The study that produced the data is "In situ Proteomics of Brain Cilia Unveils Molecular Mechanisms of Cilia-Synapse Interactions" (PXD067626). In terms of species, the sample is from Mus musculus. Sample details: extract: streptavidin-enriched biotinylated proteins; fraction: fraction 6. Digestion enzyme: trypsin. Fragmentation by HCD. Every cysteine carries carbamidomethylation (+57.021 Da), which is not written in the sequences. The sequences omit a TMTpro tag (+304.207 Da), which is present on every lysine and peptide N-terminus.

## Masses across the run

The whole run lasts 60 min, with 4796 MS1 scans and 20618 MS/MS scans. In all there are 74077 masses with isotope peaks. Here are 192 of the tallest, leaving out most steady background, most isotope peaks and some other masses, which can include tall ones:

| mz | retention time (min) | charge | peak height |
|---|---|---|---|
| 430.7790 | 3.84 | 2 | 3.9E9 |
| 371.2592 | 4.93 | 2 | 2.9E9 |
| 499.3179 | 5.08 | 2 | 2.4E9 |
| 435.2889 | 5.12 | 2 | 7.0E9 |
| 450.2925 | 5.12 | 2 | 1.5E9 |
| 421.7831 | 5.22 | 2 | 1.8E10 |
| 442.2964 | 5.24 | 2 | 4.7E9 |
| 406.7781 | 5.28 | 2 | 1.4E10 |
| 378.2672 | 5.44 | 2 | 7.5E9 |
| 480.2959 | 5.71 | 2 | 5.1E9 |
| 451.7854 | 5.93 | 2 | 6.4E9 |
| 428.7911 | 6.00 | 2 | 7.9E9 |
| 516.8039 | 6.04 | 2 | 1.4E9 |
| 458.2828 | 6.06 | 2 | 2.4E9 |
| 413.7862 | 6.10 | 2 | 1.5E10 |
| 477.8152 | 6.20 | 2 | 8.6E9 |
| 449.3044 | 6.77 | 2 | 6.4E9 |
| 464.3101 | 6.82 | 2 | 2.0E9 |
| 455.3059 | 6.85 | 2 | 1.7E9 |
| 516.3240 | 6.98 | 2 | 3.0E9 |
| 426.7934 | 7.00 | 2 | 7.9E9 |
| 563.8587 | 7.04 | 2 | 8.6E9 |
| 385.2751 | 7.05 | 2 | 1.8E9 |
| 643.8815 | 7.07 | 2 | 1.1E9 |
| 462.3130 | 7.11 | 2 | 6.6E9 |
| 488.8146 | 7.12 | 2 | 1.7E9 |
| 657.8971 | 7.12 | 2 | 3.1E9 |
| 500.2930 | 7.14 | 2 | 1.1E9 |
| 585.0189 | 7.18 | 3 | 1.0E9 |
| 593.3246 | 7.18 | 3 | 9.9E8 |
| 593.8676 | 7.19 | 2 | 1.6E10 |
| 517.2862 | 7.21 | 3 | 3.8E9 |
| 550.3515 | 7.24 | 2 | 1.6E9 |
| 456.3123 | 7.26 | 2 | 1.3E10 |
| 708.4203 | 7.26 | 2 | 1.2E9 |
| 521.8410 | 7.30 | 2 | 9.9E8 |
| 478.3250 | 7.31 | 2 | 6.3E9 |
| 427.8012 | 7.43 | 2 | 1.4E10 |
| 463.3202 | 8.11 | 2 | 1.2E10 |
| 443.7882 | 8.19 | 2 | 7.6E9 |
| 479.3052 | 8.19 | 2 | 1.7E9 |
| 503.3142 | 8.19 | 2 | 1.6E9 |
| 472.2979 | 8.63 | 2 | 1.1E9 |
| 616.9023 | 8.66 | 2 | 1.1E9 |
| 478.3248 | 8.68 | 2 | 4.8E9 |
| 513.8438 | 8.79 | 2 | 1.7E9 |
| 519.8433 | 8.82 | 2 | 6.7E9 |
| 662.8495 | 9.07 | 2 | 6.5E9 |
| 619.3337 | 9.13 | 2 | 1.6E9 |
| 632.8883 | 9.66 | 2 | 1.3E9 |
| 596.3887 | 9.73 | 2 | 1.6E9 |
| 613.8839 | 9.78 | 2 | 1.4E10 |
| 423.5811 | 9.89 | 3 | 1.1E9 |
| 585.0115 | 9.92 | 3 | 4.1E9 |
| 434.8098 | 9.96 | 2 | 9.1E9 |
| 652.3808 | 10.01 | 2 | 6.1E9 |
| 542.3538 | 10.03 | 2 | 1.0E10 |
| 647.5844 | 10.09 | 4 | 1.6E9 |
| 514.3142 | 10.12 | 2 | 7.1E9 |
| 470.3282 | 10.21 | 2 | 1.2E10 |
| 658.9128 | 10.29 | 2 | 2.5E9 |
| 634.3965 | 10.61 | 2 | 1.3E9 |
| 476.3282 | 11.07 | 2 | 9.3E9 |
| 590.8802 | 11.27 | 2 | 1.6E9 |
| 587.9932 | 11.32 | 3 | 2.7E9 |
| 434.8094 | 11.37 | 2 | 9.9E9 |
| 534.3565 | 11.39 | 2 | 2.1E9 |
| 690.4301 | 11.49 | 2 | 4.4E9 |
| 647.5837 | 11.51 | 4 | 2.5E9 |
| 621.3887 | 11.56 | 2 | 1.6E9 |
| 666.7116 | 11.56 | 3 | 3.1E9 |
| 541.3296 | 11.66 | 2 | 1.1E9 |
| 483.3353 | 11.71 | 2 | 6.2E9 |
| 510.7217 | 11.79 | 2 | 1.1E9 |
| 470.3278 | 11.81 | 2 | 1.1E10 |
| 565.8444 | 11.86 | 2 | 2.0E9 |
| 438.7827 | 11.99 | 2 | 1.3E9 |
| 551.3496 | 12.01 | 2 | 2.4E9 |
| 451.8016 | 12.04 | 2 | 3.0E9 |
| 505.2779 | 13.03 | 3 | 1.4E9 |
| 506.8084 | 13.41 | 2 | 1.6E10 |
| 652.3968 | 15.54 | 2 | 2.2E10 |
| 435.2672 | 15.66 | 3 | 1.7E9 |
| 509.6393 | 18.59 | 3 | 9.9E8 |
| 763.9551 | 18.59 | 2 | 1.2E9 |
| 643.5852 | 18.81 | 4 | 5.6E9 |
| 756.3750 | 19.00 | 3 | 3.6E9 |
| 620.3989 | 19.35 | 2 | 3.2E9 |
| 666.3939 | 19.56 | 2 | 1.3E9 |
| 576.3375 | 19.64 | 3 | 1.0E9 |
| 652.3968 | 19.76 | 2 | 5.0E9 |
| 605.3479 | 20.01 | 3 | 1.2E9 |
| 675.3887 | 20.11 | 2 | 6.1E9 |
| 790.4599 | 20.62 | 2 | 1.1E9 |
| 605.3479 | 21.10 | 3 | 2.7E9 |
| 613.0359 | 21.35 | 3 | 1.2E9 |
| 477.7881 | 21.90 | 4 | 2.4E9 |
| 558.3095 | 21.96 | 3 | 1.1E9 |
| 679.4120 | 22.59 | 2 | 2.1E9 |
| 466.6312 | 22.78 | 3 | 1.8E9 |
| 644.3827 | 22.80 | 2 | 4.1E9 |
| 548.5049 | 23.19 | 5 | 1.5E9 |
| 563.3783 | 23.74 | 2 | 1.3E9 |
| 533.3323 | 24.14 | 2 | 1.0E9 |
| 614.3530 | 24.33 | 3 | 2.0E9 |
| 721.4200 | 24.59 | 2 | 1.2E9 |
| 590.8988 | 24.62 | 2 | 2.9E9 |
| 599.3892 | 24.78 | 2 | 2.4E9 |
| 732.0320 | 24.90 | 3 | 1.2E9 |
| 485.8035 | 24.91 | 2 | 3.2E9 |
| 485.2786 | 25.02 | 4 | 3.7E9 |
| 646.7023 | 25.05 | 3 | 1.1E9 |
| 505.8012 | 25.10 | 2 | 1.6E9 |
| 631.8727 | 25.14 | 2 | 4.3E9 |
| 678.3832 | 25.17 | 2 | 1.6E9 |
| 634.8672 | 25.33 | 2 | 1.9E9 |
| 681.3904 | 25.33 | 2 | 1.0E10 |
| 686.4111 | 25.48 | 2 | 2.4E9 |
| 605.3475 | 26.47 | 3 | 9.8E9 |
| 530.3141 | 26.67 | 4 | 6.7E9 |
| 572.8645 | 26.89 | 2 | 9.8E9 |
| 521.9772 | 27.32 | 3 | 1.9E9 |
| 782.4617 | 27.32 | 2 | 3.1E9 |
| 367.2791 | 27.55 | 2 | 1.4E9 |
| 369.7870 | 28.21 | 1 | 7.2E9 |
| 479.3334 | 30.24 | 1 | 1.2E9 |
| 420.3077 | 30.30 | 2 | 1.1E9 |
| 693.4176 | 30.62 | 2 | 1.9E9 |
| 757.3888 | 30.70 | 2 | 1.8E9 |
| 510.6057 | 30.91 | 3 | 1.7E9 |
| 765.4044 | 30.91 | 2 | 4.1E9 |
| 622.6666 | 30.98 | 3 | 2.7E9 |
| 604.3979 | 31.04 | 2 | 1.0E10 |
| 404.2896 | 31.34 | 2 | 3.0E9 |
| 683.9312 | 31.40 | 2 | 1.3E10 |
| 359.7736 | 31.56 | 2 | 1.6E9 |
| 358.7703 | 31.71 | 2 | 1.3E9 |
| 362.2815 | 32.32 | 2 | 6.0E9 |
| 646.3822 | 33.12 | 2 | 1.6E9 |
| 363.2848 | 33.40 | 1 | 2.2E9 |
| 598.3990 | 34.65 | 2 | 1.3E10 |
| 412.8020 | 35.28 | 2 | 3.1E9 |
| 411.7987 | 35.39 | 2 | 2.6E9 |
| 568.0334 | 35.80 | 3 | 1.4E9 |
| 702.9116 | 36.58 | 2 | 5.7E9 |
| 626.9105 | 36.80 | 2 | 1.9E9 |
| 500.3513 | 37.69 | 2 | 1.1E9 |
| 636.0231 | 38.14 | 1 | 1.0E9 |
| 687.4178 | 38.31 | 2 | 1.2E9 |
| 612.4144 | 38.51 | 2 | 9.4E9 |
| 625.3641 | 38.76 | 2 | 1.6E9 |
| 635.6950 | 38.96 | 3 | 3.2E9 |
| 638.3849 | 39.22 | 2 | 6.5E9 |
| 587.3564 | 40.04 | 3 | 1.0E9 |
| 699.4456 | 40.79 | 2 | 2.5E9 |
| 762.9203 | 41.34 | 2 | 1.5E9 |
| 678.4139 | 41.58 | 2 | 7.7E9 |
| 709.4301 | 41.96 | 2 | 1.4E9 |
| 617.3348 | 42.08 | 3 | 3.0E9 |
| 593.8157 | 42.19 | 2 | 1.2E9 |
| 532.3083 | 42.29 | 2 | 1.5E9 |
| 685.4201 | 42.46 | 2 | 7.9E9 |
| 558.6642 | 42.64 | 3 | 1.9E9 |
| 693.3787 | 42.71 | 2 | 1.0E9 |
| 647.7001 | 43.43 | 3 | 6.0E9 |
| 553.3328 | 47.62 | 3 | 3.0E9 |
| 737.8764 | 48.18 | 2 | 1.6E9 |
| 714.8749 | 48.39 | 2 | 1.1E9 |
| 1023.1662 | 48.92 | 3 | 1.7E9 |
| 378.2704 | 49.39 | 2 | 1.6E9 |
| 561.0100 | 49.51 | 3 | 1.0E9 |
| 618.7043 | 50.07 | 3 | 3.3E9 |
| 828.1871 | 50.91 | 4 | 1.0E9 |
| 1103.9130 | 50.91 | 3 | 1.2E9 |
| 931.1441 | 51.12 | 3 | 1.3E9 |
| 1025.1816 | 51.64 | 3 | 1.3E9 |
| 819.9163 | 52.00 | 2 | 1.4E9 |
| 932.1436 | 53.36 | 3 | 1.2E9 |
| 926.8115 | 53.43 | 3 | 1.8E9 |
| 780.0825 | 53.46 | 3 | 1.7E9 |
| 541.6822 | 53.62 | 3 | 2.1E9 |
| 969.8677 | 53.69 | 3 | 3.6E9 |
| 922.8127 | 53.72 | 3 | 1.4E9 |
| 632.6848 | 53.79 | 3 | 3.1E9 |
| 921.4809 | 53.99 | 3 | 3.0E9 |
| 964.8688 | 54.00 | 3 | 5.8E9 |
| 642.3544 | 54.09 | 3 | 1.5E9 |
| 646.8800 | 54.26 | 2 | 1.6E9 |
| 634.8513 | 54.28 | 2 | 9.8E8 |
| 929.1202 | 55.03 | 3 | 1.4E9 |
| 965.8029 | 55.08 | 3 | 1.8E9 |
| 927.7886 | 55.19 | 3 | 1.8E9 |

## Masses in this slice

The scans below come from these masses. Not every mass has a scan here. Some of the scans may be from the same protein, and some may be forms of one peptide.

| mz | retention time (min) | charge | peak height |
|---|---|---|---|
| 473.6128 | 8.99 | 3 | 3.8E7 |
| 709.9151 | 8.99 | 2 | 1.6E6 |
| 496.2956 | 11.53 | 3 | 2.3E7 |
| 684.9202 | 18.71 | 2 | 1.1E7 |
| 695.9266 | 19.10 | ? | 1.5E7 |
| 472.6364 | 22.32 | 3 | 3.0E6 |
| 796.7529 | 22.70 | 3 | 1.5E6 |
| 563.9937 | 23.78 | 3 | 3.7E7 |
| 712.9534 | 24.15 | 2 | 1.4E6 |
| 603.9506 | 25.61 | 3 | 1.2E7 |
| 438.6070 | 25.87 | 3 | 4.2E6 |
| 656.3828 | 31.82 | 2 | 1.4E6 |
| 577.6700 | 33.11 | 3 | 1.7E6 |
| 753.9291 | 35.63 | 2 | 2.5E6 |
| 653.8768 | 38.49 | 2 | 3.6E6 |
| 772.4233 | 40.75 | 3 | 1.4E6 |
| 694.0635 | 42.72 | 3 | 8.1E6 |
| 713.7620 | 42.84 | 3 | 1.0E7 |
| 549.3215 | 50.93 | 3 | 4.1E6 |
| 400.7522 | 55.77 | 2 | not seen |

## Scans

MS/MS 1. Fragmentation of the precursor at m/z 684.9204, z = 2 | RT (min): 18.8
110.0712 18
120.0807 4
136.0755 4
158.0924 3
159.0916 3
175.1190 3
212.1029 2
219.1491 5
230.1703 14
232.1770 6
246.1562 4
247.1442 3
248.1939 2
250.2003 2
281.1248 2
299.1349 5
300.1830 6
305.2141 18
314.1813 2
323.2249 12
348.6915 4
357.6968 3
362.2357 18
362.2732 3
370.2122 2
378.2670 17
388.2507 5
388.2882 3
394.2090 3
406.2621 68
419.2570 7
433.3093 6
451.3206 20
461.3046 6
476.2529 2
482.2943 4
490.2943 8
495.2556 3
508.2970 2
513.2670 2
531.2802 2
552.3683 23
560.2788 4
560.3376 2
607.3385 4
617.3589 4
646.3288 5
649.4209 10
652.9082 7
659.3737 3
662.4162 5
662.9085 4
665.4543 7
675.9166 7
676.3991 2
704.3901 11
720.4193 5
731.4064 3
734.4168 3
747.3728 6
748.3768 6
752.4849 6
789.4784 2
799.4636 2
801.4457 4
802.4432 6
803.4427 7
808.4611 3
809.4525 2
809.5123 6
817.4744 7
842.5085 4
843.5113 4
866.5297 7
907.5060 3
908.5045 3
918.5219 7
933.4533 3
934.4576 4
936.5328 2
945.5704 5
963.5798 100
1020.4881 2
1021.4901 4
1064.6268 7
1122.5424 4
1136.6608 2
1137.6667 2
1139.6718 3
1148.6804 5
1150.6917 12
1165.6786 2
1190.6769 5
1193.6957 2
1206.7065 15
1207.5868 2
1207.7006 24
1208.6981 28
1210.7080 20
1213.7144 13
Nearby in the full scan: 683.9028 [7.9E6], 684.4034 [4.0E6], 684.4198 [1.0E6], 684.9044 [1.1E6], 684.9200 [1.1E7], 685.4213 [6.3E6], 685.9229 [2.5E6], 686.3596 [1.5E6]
Possible identities:
#1 TPGGSITK (confidence 99%)
From: Methylcrotonoyl-CoA carboxylase subunit alpha, mitochondrial (Mccc1, Q99MR8)
Peak identities:
y1	451.3206
y2	552.3683
y3	665.4543
y4	752.4849
y5	809.5123
y6	866.5297
y7	963.5798
y7^2	482.2943
b1	406.2621
b3	560.3376
b4	617.3589
b5	704.3901
b6	817.4744
b7	918.5219
y1-18	433.3093
y7-18	945.5704
b6-18	799.4636
a1	378.2670
a5	676.3991
a6	789.4784
prec-18^2	675.9166
internal-PGG	212.1029
internal-PGGS	299.1349
internal-PGGSIT	513.2670
whole tag	305.2141

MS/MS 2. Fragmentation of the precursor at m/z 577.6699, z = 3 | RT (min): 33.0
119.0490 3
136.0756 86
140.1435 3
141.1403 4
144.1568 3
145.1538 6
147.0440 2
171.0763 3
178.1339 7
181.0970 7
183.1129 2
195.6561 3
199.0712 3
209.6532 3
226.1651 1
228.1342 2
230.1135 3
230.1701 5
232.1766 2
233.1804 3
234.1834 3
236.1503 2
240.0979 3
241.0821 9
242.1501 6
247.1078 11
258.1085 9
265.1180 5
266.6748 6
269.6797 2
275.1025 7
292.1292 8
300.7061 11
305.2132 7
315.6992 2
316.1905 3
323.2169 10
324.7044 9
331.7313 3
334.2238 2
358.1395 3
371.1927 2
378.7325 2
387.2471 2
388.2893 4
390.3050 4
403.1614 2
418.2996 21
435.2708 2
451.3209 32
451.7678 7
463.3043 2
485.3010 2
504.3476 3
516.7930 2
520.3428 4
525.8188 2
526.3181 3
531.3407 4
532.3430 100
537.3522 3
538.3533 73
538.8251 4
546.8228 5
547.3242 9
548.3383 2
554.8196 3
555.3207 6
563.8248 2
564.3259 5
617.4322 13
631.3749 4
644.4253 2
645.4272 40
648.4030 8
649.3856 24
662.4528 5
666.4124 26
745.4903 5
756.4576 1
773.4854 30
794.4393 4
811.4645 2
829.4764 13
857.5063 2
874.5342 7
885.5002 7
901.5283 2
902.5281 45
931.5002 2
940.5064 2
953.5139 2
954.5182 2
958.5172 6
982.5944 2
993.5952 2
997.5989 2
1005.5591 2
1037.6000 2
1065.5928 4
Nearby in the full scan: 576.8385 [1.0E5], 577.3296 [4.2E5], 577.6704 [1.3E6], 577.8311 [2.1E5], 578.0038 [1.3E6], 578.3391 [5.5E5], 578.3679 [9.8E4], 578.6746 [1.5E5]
Possible identities:
#1 LNLQEYQSK (confidence 99%)
From: Succinate--CoA ligase [GDP-forming] subunit beta, mitochondrial (Suclg2, Q9Z2I8)
Peak identities:
y1	451.3209
y1^2	226.1651
y2	538.3533
y2^2	269.6797
y3	666.4124
y4	829.4764
y5	958.5172
b1	418.2996
b2	532.3430
b3	645.4272
b4	773.4854
b5	902.5281
b6	1065.5928
y2-18	520.3428
y3-18	648.4030
y3-17	649.3856
y3-18^2	324.7044
y4-18	811.4645
y5-18	940.5064
b4-17	756.4576
b5-17	885.5002
a1	390.3050
a2	504.3476
a3	617.4322
a4	745.4903
a5	874.5342
a6	1037.6000
internal-NL	228.1342
internal-QE-28	230.1135
internal-QE-18	240.0979
internal-LQ	242.1501
internal-QE	258.1085
internal-YQ	292.1292
internal-LQE	371.1927
imm. Y	136.0756
whole tag	305.2132

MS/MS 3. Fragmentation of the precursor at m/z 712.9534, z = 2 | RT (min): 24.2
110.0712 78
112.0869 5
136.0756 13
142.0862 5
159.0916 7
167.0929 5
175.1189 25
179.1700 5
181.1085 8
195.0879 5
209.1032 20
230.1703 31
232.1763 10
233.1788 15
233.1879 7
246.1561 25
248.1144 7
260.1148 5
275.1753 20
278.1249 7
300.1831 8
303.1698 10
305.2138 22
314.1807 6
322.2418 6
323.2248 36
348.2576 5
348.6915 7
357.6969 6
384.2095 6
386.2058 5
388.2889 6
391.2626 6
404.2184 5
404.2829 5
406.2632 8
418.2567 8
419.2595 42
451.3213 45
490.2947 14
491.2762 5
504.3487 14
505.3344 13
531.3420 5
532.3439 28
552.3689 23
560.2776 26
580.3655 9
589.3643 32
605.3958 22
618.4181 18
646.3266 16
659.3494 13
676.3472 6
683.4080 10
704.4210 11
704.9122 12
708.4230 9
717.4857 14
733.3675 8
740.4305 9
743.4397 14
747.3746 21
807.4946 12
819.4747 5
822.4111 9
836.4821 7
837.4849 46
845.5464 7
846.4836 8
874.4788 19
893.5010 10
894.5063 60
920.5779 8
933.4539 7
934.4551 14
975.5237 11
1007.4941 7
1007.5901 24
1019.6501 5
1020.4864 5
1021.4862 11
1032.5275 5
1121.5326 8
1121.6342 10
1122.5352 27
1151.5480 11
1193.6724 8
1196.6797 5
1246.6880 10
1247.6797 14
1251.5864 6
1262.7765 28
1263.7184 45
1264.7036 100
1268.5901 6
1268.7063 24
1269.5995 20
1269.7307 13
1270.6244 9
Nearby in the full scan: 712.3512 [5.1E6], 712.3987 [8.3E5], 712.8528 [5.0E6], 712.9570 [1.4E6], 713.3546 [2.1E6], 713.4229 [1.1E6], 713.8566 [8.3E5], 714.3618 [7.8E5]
Possible identities:
#1 TVIVQEK (confidence 90%)
From: Low-density lipoprotein receptor-related protein 2 (Lrp2, A2ARV4)
Peak identities:
y1	451.3213
y2	580.3655
y3	708.4230
y4	807.4946
y5	920.5779
y6	1019.6501
b1	406.2632
b2	505.3344
b3	618.4181
b4	717.4857
b5	845.5464
whole tag	305.2138

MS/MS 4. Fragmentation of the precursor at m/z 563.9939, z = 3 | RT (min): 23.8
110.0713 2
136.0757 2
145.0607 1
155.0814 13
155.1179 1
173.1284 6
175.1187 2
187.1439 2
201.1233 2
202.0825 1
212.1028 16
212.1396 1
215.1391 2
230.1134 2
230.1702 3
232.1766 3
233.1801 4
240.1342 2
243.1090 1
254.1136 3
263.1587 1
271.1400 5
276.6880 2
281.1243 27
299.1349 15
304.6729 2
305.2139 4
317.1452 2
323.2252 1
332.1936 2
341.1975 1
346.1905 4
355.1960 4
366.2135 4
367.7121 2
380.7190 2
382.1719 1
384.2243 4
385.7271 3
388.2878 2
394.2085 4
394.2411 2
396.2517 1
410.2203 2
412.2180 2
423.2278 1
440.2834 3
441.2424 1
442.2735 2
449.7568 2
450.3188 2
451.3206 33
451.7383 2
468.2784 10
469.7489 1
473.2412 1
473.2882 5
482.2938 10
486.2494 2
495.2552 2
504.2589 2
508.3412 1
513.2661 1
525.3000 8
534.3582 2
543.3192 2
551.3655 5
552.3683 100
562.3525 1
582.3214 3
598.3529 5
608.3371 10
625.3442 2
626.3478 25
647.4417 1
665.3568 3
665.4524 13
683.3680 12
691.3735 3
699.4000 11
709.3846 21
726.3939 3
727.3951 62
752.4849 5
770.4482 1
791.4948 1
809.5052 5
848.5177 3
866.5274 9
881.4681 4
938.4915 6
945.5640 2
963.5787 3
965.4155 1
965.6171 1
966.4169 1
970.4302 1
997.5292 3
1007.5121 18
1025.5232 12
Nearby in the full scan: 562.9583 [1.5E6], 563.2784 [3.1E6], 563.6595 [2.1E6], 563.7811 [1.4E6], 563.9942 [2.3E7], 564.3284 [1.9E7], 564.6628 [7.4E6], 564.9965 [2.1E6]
Against scan 1, the neutral mass is about 321.13 Da heavier. Shared peaks include that scan's y1, y2, y3, y4, y5, y6, y7 and y7^2. Shifted by that mass: scan 1's b1 to 727.3951 (b4 here), b3 to 881.4681 (b6 here), b4 to 938.4915 (b7 here), b5 to 1025.5232 (b8 here).
Possible identities:
#1 YGTTPGGSITK (confidence 99%)
From: Methylcrotonoyl-CoA carboxylase subunit alpha, mitochondrial (Mccc1, Q99MR8)
Peak identities:
y1	451.3206
y2	552.3683
y2^2	276.6880
y3	665.4524
y4	752.4849
y5	809.5052
y6	866.5274
y7	963.5787
y7^2	482.2938
b1	468.2784
b2	525.3000
b3	626.3478
b4	727.3951
b6	881.4681
b7	938.4915
b8	1025.5232
y2-18	534.3582
y3-18	647.4417
y5-18	791.4948
y5-18^2	396.2517
y6-18	848.5177
y7-18	945.5640
y7-18^2	473.2882
b3-18	608.3371
b4-18	709.3846
b8-18	1007.5121
a1	440.2834
a3	598.3529
a4	699.4000
a8	997.5292
internal-GS	145.0607
internal-PG	155.0814
internal-SI-28	173.1284
internal-IT-28	187.1439
internal-SI	201.1233
internal-GGS	202.0825
internal-PGG	212.1028
internal-IT	215.1391
internal-PGGS	299.1349
internal-PGGSI	412.2180
internal-PGGSIT	513.2661
imm. Y	136.0757
whole tag	305.2139

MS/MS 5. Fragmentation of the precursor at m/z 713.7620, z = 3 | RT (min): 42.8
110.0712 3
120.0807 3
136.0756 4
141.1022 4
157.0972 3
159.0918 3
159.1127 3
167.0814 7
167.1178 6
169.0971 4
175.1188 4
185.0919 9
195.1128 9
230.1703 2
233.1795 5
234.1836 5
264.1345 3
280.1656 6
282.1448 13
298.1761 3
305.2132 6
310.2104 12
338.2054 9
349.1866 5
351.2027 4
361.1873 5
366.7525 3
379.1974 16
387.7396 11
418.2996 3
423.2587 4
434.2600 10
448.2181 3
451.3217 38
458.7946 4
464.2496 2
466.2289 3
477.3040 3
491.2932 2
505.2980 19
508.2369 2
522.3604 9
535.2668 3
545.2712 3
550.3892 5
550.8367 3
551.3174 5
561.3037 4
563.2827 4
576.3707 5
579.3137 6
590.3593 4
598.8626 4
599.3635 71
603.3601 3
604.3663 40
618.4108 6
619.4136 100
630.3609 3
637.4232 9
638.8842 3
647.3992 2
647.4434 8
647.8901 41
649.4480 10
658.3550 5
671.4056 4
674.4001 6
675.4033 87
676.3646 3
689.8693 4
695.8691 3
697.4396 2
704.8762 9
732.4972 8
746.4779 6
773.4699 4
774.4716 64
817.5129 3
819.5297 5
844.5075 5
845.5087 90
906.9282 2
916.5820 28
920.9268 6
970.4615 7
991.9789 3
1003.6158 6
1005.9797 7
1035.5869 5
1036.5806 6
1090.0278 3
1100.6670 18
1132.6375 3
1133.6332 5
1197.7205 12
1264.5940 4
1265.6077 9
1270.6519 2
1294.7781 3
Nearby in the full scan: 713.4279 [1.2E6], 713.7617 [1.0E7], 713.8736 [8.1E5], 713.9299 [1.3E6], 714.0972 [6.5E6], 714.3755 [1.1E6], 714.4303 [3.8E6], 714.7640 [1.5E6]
Possible identities:
#1 EAVAVAPPPSPSLPAK (confidence 99%)
From: Low-density lipoprotein receptor-related protein 2 (Lrp2, A2ARV4)
Peak identities:
y1	451.3217
y2	522.3604
y3	619.4136
y3^2	310.2104
y4	732.4972
y4^2	366.7525
y5	819.5297
y6	916.5820
y6^2	458.7946
y7	1003.6158
y8	1100.6670
y8^2	550.8367
y9	1197.7205
y9^2	599.3635
y10	1294.7781
y10^2	647.8901
b1	434.2600
b2	505.2980
b3	604.3663
b4	675.4033
b5	774.4716
b6	845.5087
y9-18^2	590.3593
y10-18^2	638.8842
y11-18^2	674.4001
y15-18^2	844.5075
a2	477.3040
a3	576.3707
a5	746.4779
a6	817.5129
internal-AP-28	141.1022
internal-PS-28	157.0972
internal-PS-18	167.0814
internal-PP-28	167.1178
internal-AP	169.0971
internal-PS	185.0919
internal-PP	195.1128
internal-PPS-18	264.1345
internal-PSL-18	280.1656
internal-PPS	282.1448
internal-PSL	298.1761
internal-PPPS	379.1974
internal-PPSPS	466.2289
internal-PPPSPS	563.2827
internal-PPSPSL	579.3137
whole tag	305.2132

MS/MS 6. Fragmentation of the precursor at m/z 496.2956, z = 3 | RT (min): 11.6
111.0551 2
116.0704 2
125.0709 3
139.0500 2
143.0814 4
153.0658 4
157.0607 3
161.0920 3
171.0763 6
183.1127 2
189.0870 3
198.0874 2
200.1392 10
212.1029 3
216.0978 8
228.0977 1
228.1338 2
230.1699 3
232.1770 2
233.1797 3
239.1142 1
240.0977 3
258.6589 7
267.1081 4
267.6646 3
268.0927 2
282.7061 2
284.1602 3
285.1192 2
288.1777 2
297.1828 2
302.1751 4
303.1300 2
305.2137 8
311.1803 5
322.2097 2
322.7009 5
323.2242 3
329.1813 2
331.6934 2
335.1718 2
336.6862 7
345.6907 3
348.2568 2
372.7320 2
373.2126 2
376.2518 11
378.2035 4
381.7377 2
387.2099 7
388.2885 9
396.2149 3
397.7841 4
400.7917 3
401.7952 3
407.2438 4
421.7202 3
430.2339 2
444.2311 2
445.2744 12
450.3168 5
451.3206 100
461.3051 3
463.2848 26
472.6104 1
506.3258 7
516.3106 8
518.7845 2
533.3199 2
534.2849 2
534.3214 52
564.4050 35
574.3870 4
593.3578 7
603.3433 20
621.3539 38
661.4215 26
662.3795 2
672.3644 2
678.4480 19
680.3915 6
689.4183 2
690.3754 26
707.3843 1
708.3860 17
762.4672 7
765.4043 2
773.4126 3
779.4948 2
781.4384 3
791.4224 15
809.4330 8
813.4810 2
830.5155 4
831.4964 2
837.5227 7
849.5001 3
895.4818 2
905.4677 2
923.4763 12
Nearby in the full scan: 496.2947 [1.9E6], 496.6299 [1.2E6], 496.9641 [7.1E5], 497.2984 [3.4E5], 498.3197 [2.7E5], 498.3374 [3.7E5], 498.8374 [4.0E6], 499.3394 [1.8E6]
Possible identities:
#1 ASASSTNLK (confidence 99%)
From: Citrate synthase, mitochondrial (Cs, Q9CZU6)
Peak identities:
y1	451.3206
y2	564.4050
y2^2	282.7061
y3	678.4480
y4	779.4948
b1	376.2518
b2	463.2848
b3	534.3214
b4	621.3539
b5	708.3860
b6	809.4330
b7	923.4763
y3-17	661.4215
y4-17	762.4672
y4-17^2	381.7377
y5-17	849.5001
b2-18	445.2744
b3-18	516.3106
b4-18	603.3433
b5-18	690.3754
b6-18	791.4224
b7-18	905.4677
a1	348.2568
a3	506.3258
a4	593.3578
a5	680.3915
a6	781.4384
a7	895.4818
internal-ST-28	161.0920
internal-ST-18	171.0763
internal-ST	189.0870
internal-TN-18	198.0874
internal-NL-28	200.1392
internal-TN	216.0978
internal-NL	228.1338
internal-STN-18	285.1192
internal-STN	303.1300
internal-TNL	329.1813
whole tag	305.2137

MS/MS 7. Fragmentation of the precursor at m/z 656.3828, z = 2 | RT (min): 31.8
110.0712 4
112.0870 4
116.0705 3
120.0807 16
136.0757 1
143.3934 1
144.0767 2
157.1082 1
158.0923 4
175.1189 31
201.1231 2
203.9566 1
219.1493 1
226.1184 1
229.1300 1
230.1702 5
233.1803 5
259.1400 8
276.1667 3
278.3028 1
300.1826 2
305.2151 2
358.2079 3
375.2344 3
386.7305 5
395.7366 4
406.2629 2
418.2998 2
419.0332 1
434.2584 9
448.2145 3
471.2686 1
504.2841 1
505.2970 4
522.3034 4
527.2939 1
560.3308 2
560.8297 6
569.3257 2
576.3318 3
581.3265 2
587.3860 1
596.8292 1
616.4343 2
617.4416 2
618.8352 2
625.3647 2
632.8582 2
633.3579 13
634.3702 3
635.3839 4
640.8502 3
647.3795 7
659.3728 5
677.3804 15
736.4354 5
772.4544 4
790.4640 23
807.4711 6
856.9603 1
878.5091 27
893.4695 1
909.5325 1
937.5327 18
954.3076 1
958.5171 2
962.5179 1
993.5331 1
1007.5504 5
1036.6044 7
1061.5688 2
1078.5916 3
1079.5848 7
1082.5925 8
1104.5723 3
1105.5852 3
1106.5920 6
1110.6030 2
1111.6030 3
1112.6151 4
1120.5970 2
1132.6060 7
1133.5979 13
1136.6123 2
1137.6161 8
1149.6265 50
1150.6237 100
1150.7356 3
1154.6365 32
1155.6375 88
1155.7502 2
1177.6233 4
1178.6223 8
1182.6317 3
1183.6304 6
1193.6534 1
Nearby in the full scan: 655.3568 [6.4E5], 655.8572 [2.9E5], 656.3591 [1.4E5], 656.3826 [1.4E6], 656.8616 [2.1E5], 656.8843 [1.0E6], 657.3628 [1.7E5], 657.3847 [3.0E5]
Possible identities:
#1 EAATLFVTR (confidence 99%)
From: NHS-like protein 2 (Nhsl2, B1AXH1)
Peak identities:
y1	175.1189
y2	276.1667
y3	375.2344
y4	522.3034
y5	635.3839
y6	736.4354
y7	807.4711
y8	878.5091
b1	434.2584
b2	505.2970
b3	576.3318
b4	677.3804
b5	790.4640
b6	937.5327
b7	1036.6044
y1-18	157.1082
y1-17	158.0923
y2-17	259.1400
y3-17	358.2079
b4-18	659.3728
b5-18	772.4544
a1	406.2629
a6	909.5325
prec-18^2	647.3795
imm. R-17	112.0870
imm. F	120.0807
whole tag	305.2151

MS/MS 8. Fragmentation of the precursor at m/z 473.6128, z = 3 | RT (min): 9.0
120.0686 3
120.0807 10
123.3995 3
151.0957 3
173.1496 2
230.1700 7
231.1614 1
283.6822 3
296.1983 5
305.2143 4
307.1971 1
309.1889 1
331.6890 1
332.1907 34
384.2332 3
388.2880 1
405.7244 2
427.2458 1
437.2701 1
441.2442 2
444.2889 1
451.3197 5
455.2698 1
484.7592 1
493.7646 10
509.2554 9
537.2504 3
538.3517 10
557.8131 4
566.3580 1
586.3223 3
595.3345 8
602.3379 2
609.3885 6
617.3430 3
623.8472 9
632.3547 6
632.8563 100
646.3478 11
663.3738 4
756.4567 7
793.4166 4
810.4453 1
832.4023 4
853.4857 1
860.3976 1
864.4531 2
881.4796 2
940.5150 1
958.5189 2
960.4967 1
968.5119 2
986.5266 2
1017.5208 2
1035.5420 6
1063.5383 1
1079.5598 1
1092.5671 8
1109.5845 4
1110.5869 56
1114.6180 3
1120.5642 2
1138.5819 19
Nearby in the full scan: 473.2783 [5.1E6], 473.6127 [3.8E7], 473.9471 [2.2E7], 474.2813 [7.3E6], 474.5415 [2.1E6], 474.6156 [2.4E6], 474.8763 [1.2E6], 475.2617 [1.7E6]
Possible identities:
#1 RSDFASK (confidence 95%)
From: Vitamin D-binding protein (GC, Q3MHN5, Bos taurus), a common contaminant
Peak identities:
y1	451.3197
y2	538.3517
y3	609.3885
y4	756.4567
y6	958.5189
b1^2	231.1614
b3	663.3738
b3^2	332.1907
b4	810.4453
b4^2	405.7244
b5	881.4796
b5^2	441.2442
b6	968.5119
b6^2	484.7592
b3-17	646.3478
b4-17	793.4166
b5-17	864.4531
a5	853.4857
a6	940.5150
imm. F	120.0807
whole tag	305.2143

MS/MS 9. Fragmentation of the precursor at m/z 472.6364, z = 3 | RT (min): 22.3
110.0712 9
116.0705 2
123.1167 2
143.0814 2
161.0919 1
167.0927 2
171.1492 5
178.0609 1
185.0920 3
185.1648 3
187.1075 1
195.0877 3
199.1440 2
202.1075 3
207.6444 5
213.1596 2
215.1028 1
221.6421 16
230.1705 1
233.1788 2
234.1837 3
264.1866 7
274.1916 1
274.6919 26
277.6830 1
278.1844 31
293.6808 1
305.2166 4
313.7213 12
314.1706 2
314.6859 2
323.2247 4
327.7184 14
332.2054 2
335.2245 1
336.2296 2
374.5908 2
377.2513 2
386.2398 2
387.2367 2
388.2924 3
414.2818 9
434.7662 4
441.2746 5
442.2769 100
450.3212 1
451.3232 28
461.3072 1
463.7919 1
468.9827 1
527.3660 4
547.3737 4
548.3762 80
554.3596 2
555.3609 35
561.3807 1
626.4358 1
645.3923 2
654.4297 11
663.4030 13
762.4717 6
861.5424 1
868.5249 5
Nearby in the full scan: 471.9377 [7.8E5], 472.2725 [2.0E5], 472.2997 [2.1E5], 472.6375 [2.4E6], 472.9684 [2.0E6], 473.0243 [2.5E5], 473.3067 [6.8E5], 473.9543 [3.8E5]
Possible identities:
#1 HIVVDPK (confidence 90%)
From: Low-density lipoprotein receptor-related protein 2 (Lrp2, A2ARV4)
Peak identities:
y1	451.3232
y2	548.3762
y2^2	274.6919
y3	663.4030
y3^2	332.2054
y4	762.4717
y5	861.5424
b1	442.2769
b1^2	221.6421
b2	555.3609
b2^2	278.1844
b3	654.4297
b3^2	327.7184
b4^2	377.2513
b5	868.5249
b5^2	434.7662
y3-18	645.3923
a1	414.2818
a2	527.3660
a3	626.4358
internal-VV-28	171.1492
internal-IV-28	185.1648
internal-VD-28	187.1075
internal-VV	199.1440
internal-IV	213.1596
internal-VD	215.1028
internal-VVD	314.1706
imm. H	110.0712
whole tag	305.2166

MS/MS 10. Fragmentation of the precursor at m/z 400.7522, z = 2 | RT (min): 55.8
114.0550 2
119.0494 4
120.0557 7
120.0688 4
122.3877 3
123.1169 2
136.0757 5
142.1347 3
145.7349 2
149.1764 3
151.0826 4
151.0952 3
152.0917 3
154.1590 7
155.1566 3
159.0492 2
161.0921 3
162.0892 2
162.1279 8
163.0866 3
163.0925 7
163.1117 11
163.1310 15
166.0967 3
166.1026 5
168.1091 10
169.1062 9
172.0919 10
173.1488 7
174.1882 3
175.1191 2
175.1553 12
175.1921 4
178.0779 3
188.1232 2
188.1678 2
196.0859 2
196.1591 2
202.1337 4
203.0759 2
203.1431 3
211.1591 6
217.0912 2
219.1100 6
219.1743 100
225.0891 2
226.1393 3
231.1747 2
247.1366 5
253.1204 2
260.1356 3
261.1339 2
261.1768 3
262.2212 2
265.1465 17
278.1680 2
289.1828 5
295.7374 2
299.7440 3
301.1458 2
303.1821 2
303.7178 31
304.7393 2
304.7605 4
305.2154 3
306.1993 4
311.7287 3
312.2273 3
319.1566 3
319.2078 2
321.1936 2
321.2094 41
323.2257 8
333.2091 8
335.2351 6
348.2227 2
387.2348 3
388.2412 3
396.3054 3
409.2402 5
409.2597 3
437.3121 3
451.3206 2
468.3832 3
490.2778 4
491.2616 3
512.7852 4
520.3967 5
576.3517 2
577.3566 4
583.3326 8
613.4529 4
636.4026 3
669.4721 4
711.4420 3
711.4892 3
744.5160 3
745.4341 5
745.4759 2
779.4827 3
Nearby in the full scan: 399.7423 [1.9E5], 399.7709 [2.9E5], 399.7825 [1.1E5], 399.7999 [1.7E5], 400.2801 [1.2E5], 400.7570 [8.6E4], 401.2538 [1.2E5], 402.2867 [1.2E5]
Possible identities: no peptide assigned

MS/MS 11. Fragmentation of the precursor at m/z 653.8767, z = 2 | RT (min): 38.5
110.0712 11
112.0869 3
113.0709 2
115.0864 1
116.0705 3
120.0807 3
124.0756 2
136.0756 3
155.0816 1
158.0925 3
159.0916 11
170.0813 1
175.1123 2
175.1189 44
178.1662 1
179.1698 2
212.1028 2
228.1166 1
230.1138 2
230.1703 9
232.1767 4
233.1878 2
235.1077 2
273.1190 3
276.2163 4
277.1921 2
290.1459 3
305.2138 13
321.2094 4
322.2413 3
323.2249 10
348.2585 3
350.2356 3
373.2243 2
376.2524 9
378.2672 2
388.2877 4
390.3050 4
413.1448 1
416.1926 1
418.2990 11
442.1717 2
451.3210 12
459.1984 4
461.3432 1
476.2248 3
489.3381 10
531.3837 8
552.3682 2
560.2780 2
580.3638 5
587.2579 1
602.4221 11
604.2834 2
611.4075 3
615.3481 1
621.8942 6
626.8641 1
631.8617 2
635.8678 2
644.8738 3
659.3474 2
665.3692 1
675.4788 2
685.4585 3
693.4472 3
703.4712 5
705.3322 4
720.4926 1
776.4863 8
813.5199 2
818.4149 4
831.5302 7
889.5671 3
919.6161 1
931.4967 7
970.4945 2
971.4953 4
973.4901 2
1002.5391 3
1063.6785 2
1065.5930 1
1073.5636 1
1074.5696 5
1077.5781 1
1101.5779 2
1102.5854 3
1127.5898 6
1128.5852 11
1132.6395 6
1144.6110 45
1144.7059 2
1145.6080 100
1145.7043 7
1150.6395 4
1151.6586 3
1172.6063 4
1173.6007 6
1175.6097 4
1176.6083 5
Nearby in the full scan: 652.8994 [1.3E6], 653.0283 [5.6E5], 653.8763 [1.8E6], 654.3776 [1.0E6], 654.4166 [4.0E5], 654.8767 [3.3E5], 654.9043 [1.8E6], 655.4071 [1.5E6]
Possible identities:
#1 AILTQWDR (confidence 99%)
From: Flavin-containing monooxygenase 1 (Fmo1, P50285) (or a close relative)
Peak identities:
y1	175.1189
y2	290.1459
y3	476.2248
y4	604.2834
y5	705.3322
y6	818.4149
y7	931.4967
b1	376.2524
b2	489.3381
b3	602.4221
b4	703.4712
b5	831.5302
b7	1132.6395
y1-17	158.0925
y2-17	273.1190
y3-17	459.1984
y4-17	587.2579
b4-18	685.4585
b5-18	813.5199
a1	348.2585
a2	461.3432
prec-18^2	644.8738
internal-TQW	416.1926
imm. R-17	112.0869
imm. W	159.0916
whole tag	305.2138

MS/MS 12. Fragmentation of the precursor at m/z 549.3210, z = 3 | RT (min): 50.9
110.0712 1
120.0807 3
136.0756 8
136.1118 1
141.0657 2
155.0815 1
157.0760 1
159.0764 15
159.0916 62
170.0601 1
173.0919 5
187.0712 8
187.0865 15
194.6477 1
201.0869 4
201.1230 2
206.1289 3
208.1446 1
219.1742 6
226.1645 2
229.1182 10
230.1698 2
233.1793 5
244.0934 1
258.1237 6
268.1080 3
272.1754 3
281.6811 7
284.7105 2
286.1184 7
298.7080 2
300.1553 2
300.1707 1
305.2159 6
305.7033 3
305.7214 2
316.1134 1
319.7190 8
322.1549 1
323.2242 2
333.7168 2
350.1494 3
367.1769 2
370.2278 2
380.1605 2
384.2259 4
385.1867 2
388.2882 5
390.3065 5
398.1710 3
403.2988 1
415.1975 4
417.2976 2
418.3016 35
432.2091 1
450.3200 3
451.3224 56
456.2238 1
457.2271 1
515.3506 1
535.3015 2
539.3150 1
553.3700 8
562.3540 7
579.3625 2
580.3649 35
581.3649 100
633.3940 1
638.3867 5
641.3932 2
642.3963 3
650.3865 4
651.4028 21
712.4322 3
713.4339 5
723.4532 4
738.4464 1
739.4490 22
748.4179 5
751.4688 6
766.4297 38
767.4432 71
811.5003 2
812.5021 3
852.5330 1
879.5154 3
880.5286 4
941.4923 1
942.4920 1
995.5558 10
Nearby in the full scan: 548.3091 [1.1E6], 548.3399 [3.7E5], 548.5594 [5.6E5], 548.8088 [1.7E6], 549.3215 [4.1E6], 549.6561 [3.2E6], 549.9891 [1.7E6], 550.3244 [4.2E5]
Possible identities:
#1 LYWIDAEK (confidence 99%)
From: Low-density lipoprotein receptor-related protein 2 (Lrp2, A2ARV4)
Peak identities:
y1	451.3224
y1^2	226.1645
y2	580.3649
y3	651.4028
y4	766.4297
y5	879.5154
b1	418.3016
b2	581.3649
b3	767.4432
b4	880.5286
b5	995.5558
y2-18	562.3540
y2-18^2	281.6811
y3-18	633.3940
y4-18	748.4179
a1	390.3065
a2	553.3700
a3	739.4490
a4	852.5330
internal-DA-28	159.0764
internal-AE-28	173.0919
internal-DA	187.0712
internal-AE	201.0869
internal-ID-28	201.1230
internal-ID	229.1182
internal-WI-28	272.1754
internal-IDA	300.1553
internal-WI	300.1707
internal-DAE	316.1134
internal-YW-28	322.1549
internal-YW	350.1494
internal-WID	415.1975
imm. Y	136.0756
imm. W	159.0916
whole tag	305.2159

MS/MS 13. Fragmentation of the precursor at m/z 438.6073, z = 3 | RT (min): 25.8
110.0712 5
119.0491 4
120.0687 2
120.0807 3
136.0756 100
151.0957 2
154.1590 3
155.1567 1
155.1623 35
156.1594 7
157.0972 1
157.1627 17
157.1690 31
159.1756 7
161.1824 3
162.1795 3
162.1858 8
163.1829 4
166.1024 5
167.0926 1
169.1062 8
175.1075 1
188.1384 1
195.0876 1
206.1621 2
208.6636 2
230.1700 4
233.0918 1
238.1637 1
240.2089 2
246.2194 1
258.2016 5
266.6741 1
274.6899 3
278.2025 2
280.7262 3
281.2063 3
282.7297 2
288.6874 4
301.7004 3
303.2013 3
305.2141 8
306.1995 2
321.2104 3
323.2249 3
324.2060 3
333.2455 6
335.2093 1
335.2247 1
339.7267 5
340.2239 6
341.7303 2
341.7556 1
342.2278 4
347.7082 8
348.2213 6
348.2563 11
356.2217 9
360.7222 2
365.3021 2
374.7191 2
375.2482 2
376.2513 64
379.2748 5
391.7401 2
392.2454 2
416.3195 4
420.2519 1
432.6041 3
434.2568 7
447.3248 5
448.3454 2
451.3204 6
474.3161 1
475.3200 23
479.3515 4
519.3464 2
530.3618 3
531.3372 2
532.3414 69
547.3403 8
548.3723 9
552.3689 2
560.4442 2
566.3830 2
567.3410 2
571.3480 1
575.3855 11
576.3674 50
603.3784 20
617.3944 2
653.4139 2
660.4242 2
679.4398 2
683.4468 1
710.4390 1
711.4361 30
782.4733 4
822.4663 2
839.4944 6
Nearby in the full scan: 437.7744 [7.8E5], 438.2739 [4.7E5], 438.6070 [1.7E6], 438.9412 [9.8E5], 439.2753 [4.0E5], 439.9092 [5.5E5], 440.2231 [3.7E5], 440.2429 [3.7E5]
Possible identities:
#1 AVGPSFK (confidence 70%)
From: Ectonucleotide pyrophosphatase/phosphodiesterase family member 7 (Enpp7, Q3TIW9), if the peptide is right
Peak identities:
y1	451.3204
y4	782.4733
y4^2	391.7401
y5	839.4944
y5^2	420.2519
b1	376.2513
b2	475.3200
b3	532.3414
y5-17	822.4663
a1	348.2563
a2	447.3248
prec-18^3	432.6041
imm. F	120.0807
whole tag	305.2141
y4^2 13C	392.2454

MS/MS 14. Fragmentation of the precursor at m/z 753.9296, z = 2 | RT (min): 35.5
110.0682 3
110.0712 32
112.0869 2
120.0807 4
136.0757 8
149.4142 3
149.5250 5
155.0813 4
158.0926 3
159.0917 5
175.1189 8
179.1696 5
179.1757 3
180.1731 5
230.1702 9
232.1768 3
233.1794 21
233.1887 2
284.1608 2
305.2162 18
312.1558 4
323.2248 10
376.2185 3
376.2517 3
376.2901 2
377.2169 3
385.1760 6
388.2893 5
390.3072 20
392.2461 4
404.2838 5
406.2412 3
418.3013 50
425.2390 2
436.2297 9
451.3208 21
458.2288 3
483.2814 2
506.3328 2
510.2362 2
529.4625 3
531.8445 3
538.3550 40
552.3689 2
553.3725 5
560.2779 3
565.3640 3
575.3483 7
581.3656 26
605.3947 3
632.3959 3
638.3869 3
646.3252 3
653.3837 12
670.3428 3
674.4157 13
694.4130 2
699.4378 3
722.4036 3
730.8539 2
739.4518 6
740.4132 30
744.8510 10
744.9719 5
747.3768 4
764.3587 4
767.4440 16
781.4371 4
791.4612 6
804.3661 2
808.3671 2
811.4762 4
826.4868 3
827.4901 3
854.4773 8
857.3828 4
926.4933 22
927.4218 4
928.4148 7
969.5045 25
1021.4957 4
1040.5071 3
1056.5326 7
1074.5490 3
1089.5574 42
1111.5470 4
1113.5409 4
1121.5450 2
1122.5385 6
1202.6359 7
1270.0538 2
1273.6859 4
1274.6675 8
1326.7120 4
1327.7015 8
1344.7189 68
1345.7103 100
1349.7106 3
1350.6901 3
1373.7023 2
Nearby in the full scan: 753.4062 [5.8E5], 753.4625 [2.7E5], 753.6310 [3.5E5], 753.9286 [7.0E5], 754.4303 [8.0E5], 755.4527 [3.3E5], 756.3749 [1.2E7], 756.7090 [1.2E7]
Possible identities:
#1 IYWSDSK (confidence 98%)
From: Low-density lipoprotein receptor-related protein 2 (Lrp2, A2ARV4)
Peak identities:
y1	451.3208
y2	538.3550
y3	653.3837
y4	740.4132
y5	926.4933
y6	1089.5574
b1	418.3013
b2	581.3656
b3	767.4440
b4	854.4773
b5	969.5045
b6	1056.5326
y4-18	722.4036
a1	390.3072
a2	553.3725
a3	739.4518
a4	826.4868
imm. Y	136.0757
imm. W	159.0917
whole tag	305.2162

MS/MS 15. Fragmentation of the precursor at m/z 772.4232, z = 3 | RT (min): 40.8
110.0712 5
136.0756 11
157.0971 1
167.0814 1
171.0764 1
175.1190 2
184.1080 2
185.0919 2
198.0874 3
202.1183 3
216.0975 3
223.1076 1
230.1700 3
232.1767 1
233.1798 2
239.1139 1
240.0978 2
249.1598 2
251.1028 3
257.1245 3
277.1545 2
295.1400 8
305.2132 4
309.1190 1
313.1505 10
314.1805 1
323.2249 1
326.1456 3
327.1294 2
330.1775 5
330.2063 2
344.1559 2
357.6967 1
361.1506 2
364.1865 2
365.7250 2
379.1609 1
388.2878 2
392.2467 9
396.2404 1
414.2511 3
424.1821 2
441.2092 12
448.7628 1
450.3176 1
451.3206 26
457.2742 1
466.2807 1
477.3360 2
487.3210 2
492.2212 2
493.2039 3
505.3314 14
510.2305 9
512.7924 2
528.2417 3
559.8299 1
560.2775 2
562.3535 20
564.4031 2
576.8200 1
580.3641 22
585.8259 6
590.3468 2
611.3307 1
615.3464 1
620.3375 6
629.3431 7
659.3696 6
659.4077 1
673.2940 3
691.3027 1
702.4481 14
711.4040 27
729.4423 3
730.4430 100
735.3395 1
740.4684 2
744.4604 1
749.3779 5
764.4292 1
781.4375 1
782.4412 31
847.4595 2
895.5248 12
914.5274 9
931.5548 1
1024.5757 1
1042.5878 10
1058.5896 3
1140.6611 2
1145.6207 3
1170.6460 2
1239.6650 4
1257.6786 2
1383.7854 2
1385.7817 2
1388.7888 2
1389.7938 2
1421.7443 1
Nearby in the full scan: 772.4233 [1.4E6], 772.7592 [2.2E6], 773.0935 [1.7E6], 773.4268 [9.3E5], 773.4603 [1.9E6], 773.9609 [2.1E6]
Possible identities:
#1 SIGPAPSQQSYLAMEK (confidence 99%)
From: Methylcrotonoyl-CoA carboxylase subunit alpha, mitochondrial (Mccc1, Q99MR8)
Peak identities:
y1	451.3206
y2	580.3641
y3	711.4040
y4	782.4412
y5	895.5248
y6	1058.5896
y7	1145.6207
b1	392.2467
b2	505.3314
b3	562.3535
b4	659.4077
b5	730.4430
b7	914.5274
b8	1042.5878
b9	1170.6460
b10	1257.6786
y4-18	764.4292
b2-18	487.3210
b8-18	1024.5757
b10-18	1239.6650
a2	477.3360
a5	702.4481
internal-PS-28	157.0971
internal-PS-18	167.0814
internal-PS	185.0919
internal-SQ-18	198.0874
internal-SQ	216.0975
internal-SY-28	223.1076
internal-YL-28	249.1598
internal-SY	251.1028
internal-QQ	257.1245
internal-YL	277.1545
internal-PSQ-18	295.1400
internal-PSQ	313.1505
internal-SQQ-18	326.1456
internal-SQQ	344.1559
internal-QSY-18	361.1506
internal-SYL	364.1865
internal-QSY	379.1609
internal-PSQQ	441.2092
internal-PSQQS	528.2417
internal-PSQQSY	691.3027
imm. Y	136.0756
whole tag	305.2132

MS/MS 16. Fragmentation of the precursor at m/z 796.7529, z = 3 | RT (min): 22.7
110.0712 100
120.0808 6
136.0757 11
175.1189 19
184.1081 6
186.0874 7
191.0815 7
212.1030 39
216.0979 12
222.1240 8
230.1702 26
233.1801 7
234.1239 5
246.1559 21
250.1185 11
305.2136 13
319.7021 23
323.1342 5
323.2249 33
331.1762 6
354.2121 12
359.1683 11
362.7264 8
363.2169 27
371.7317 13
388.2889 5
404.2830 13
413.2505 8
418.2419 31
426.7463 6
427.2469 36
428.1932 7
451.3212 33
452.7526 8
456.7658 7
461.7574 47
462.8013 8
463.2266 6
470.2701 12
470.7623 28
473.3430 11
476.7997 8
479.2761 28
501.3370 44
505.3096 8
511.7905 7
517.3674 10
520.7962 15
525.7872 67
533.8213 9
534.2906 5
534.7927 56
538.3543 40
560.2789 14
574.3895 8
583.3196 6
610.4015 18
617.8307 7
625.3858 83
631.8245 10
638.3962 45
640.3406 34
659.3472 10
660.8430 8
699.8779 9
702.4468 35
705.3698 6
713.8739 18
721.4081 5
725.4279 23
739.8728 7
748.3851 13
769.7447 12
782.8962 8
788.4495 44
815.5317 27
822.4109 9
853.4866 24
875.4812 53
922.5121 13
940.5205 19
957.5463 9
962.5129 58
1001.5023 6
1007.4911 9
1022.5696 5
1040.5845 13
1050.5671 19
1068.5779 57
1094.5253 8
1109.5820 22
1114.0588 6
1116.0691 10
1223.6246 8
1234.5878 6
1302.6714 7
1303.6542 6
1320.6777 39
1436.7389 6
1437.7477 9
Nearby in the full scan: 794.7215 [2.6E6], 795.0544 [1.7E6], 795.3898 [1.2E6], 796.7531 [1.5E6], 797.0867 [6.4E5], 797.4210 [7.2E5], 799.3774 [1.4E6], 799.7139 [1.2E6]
Possible identities:
#1 PVHSQSQPNFSSYSSK (confidence 99%)
From: Tight junction protein 1 (Tjp1, P39447)
Peak identities:
y1	451.3212
y2	538.3543
y3	625.3858
y4	788.4495
y5	875.4812
y6	962.5129
y7	1109.5820
y8	1223.6246
y9	1320.6777
y9^2	660.8430
b2	501.3370
b3	638.3962
b3^2	319.7021
b4	725.4279
b4^2	363.2169
b5	853.4866
b5^2	427.2469
b6	940.5205
b6^2	470.7623
b7	1068.5779
b7^2	534.7927
b8^2	583.3196
b9^2	640.3406
b10^2	713.8739
y9-18	1302.6714
y9-17	1303.6542
b4-18^2	354.2121
b5-18^2	418.2419
b6-18	922.5121
b6-18^2	461.7574
b7-18	1050.5671
b7-18^2	525.7872
b9-17^2	631.8245
b11-18^2	748.3851
a2	473.3430
a3	610.4015
a7	1040.5845
internal-PN-28	184.1081
internal-PN	212.1030
internal-SQ	216.0979
imm. H	110.0712
imm. F	120.0808
imm. Y	136.0757
whole tag	305.2136

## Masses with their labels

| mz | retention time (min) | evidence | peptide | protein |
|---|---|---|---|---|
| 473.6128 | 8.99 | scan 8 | RSDFASK | GC of Bos taurus, a contaminant |
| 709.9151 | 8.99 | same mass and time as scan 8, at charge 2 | RSDFASK | GC of Bos taurus, a contaminant |
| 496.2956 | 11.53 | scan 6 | ASASSTNLK | Cs |
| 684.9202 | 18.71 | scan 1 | TPGGSITK | Mccc1 |
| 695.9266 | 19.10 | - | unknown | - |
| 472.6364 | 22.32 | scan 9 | HIVVDPK | Lrp2 |
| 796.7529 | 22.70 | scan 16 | PVHSQSQPNFSSYSSK | Tjp1 |
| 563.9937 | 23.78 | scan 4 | YGTTPGGSITK | Mccc1 |
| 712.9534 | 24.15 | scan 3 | TVIVQEK | Lrp2 |
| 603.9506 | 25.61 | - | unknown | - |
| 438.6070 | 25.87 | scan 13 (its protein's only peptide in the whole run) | AVGPSFK (uncertain) | Enpp7, if the peptide is right (rests on one peptide) |
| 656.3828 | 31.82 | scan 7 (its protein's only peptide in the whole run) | EAATLFVTR | Nhsl2 (rests on one peptide) |
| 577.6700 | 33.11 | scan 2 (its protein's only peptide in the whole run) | LNLQEYQSK | Suclg2 (rests on one peptide) |
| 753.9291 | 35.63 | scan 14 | IYWSDSK | Lrp2 |
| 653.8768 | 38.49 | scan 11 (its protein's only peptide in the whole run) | AILTQWDR | Fmo1 (or a close relative) (rests on one peptide) |
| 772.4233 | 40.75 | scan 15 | SIGPAPSQQSYLAMEK | Mccc1 |
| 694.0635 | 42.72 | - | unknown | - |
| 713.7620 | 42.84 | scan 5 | EAVAVAPPPSPSLPAK | Lrp2 |
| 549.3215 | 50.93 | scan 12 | LYWIDAEK | Lrp2 |
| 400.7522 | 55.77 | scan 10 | unknown | - |

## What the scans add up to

- Scans 1, 4 and 15: 3 peptides of Methylcrotonoyl-CoA carboxylase subunit alpha, mitochondrial (Mccc1, Q99MR8). These scans cover residues 37-47 and 93-108 of its 717 residues.
- Scans 3, 5, 9, 12 and 14: 5 peptides of Low-density lipoprotein receptor-related protein 2 (Lrp2, A2ARV4). These scans cover residues 1591-1597, 2195-2201, 3243-3250, 4246-4252 and 4615-4630 of its 4660 residues.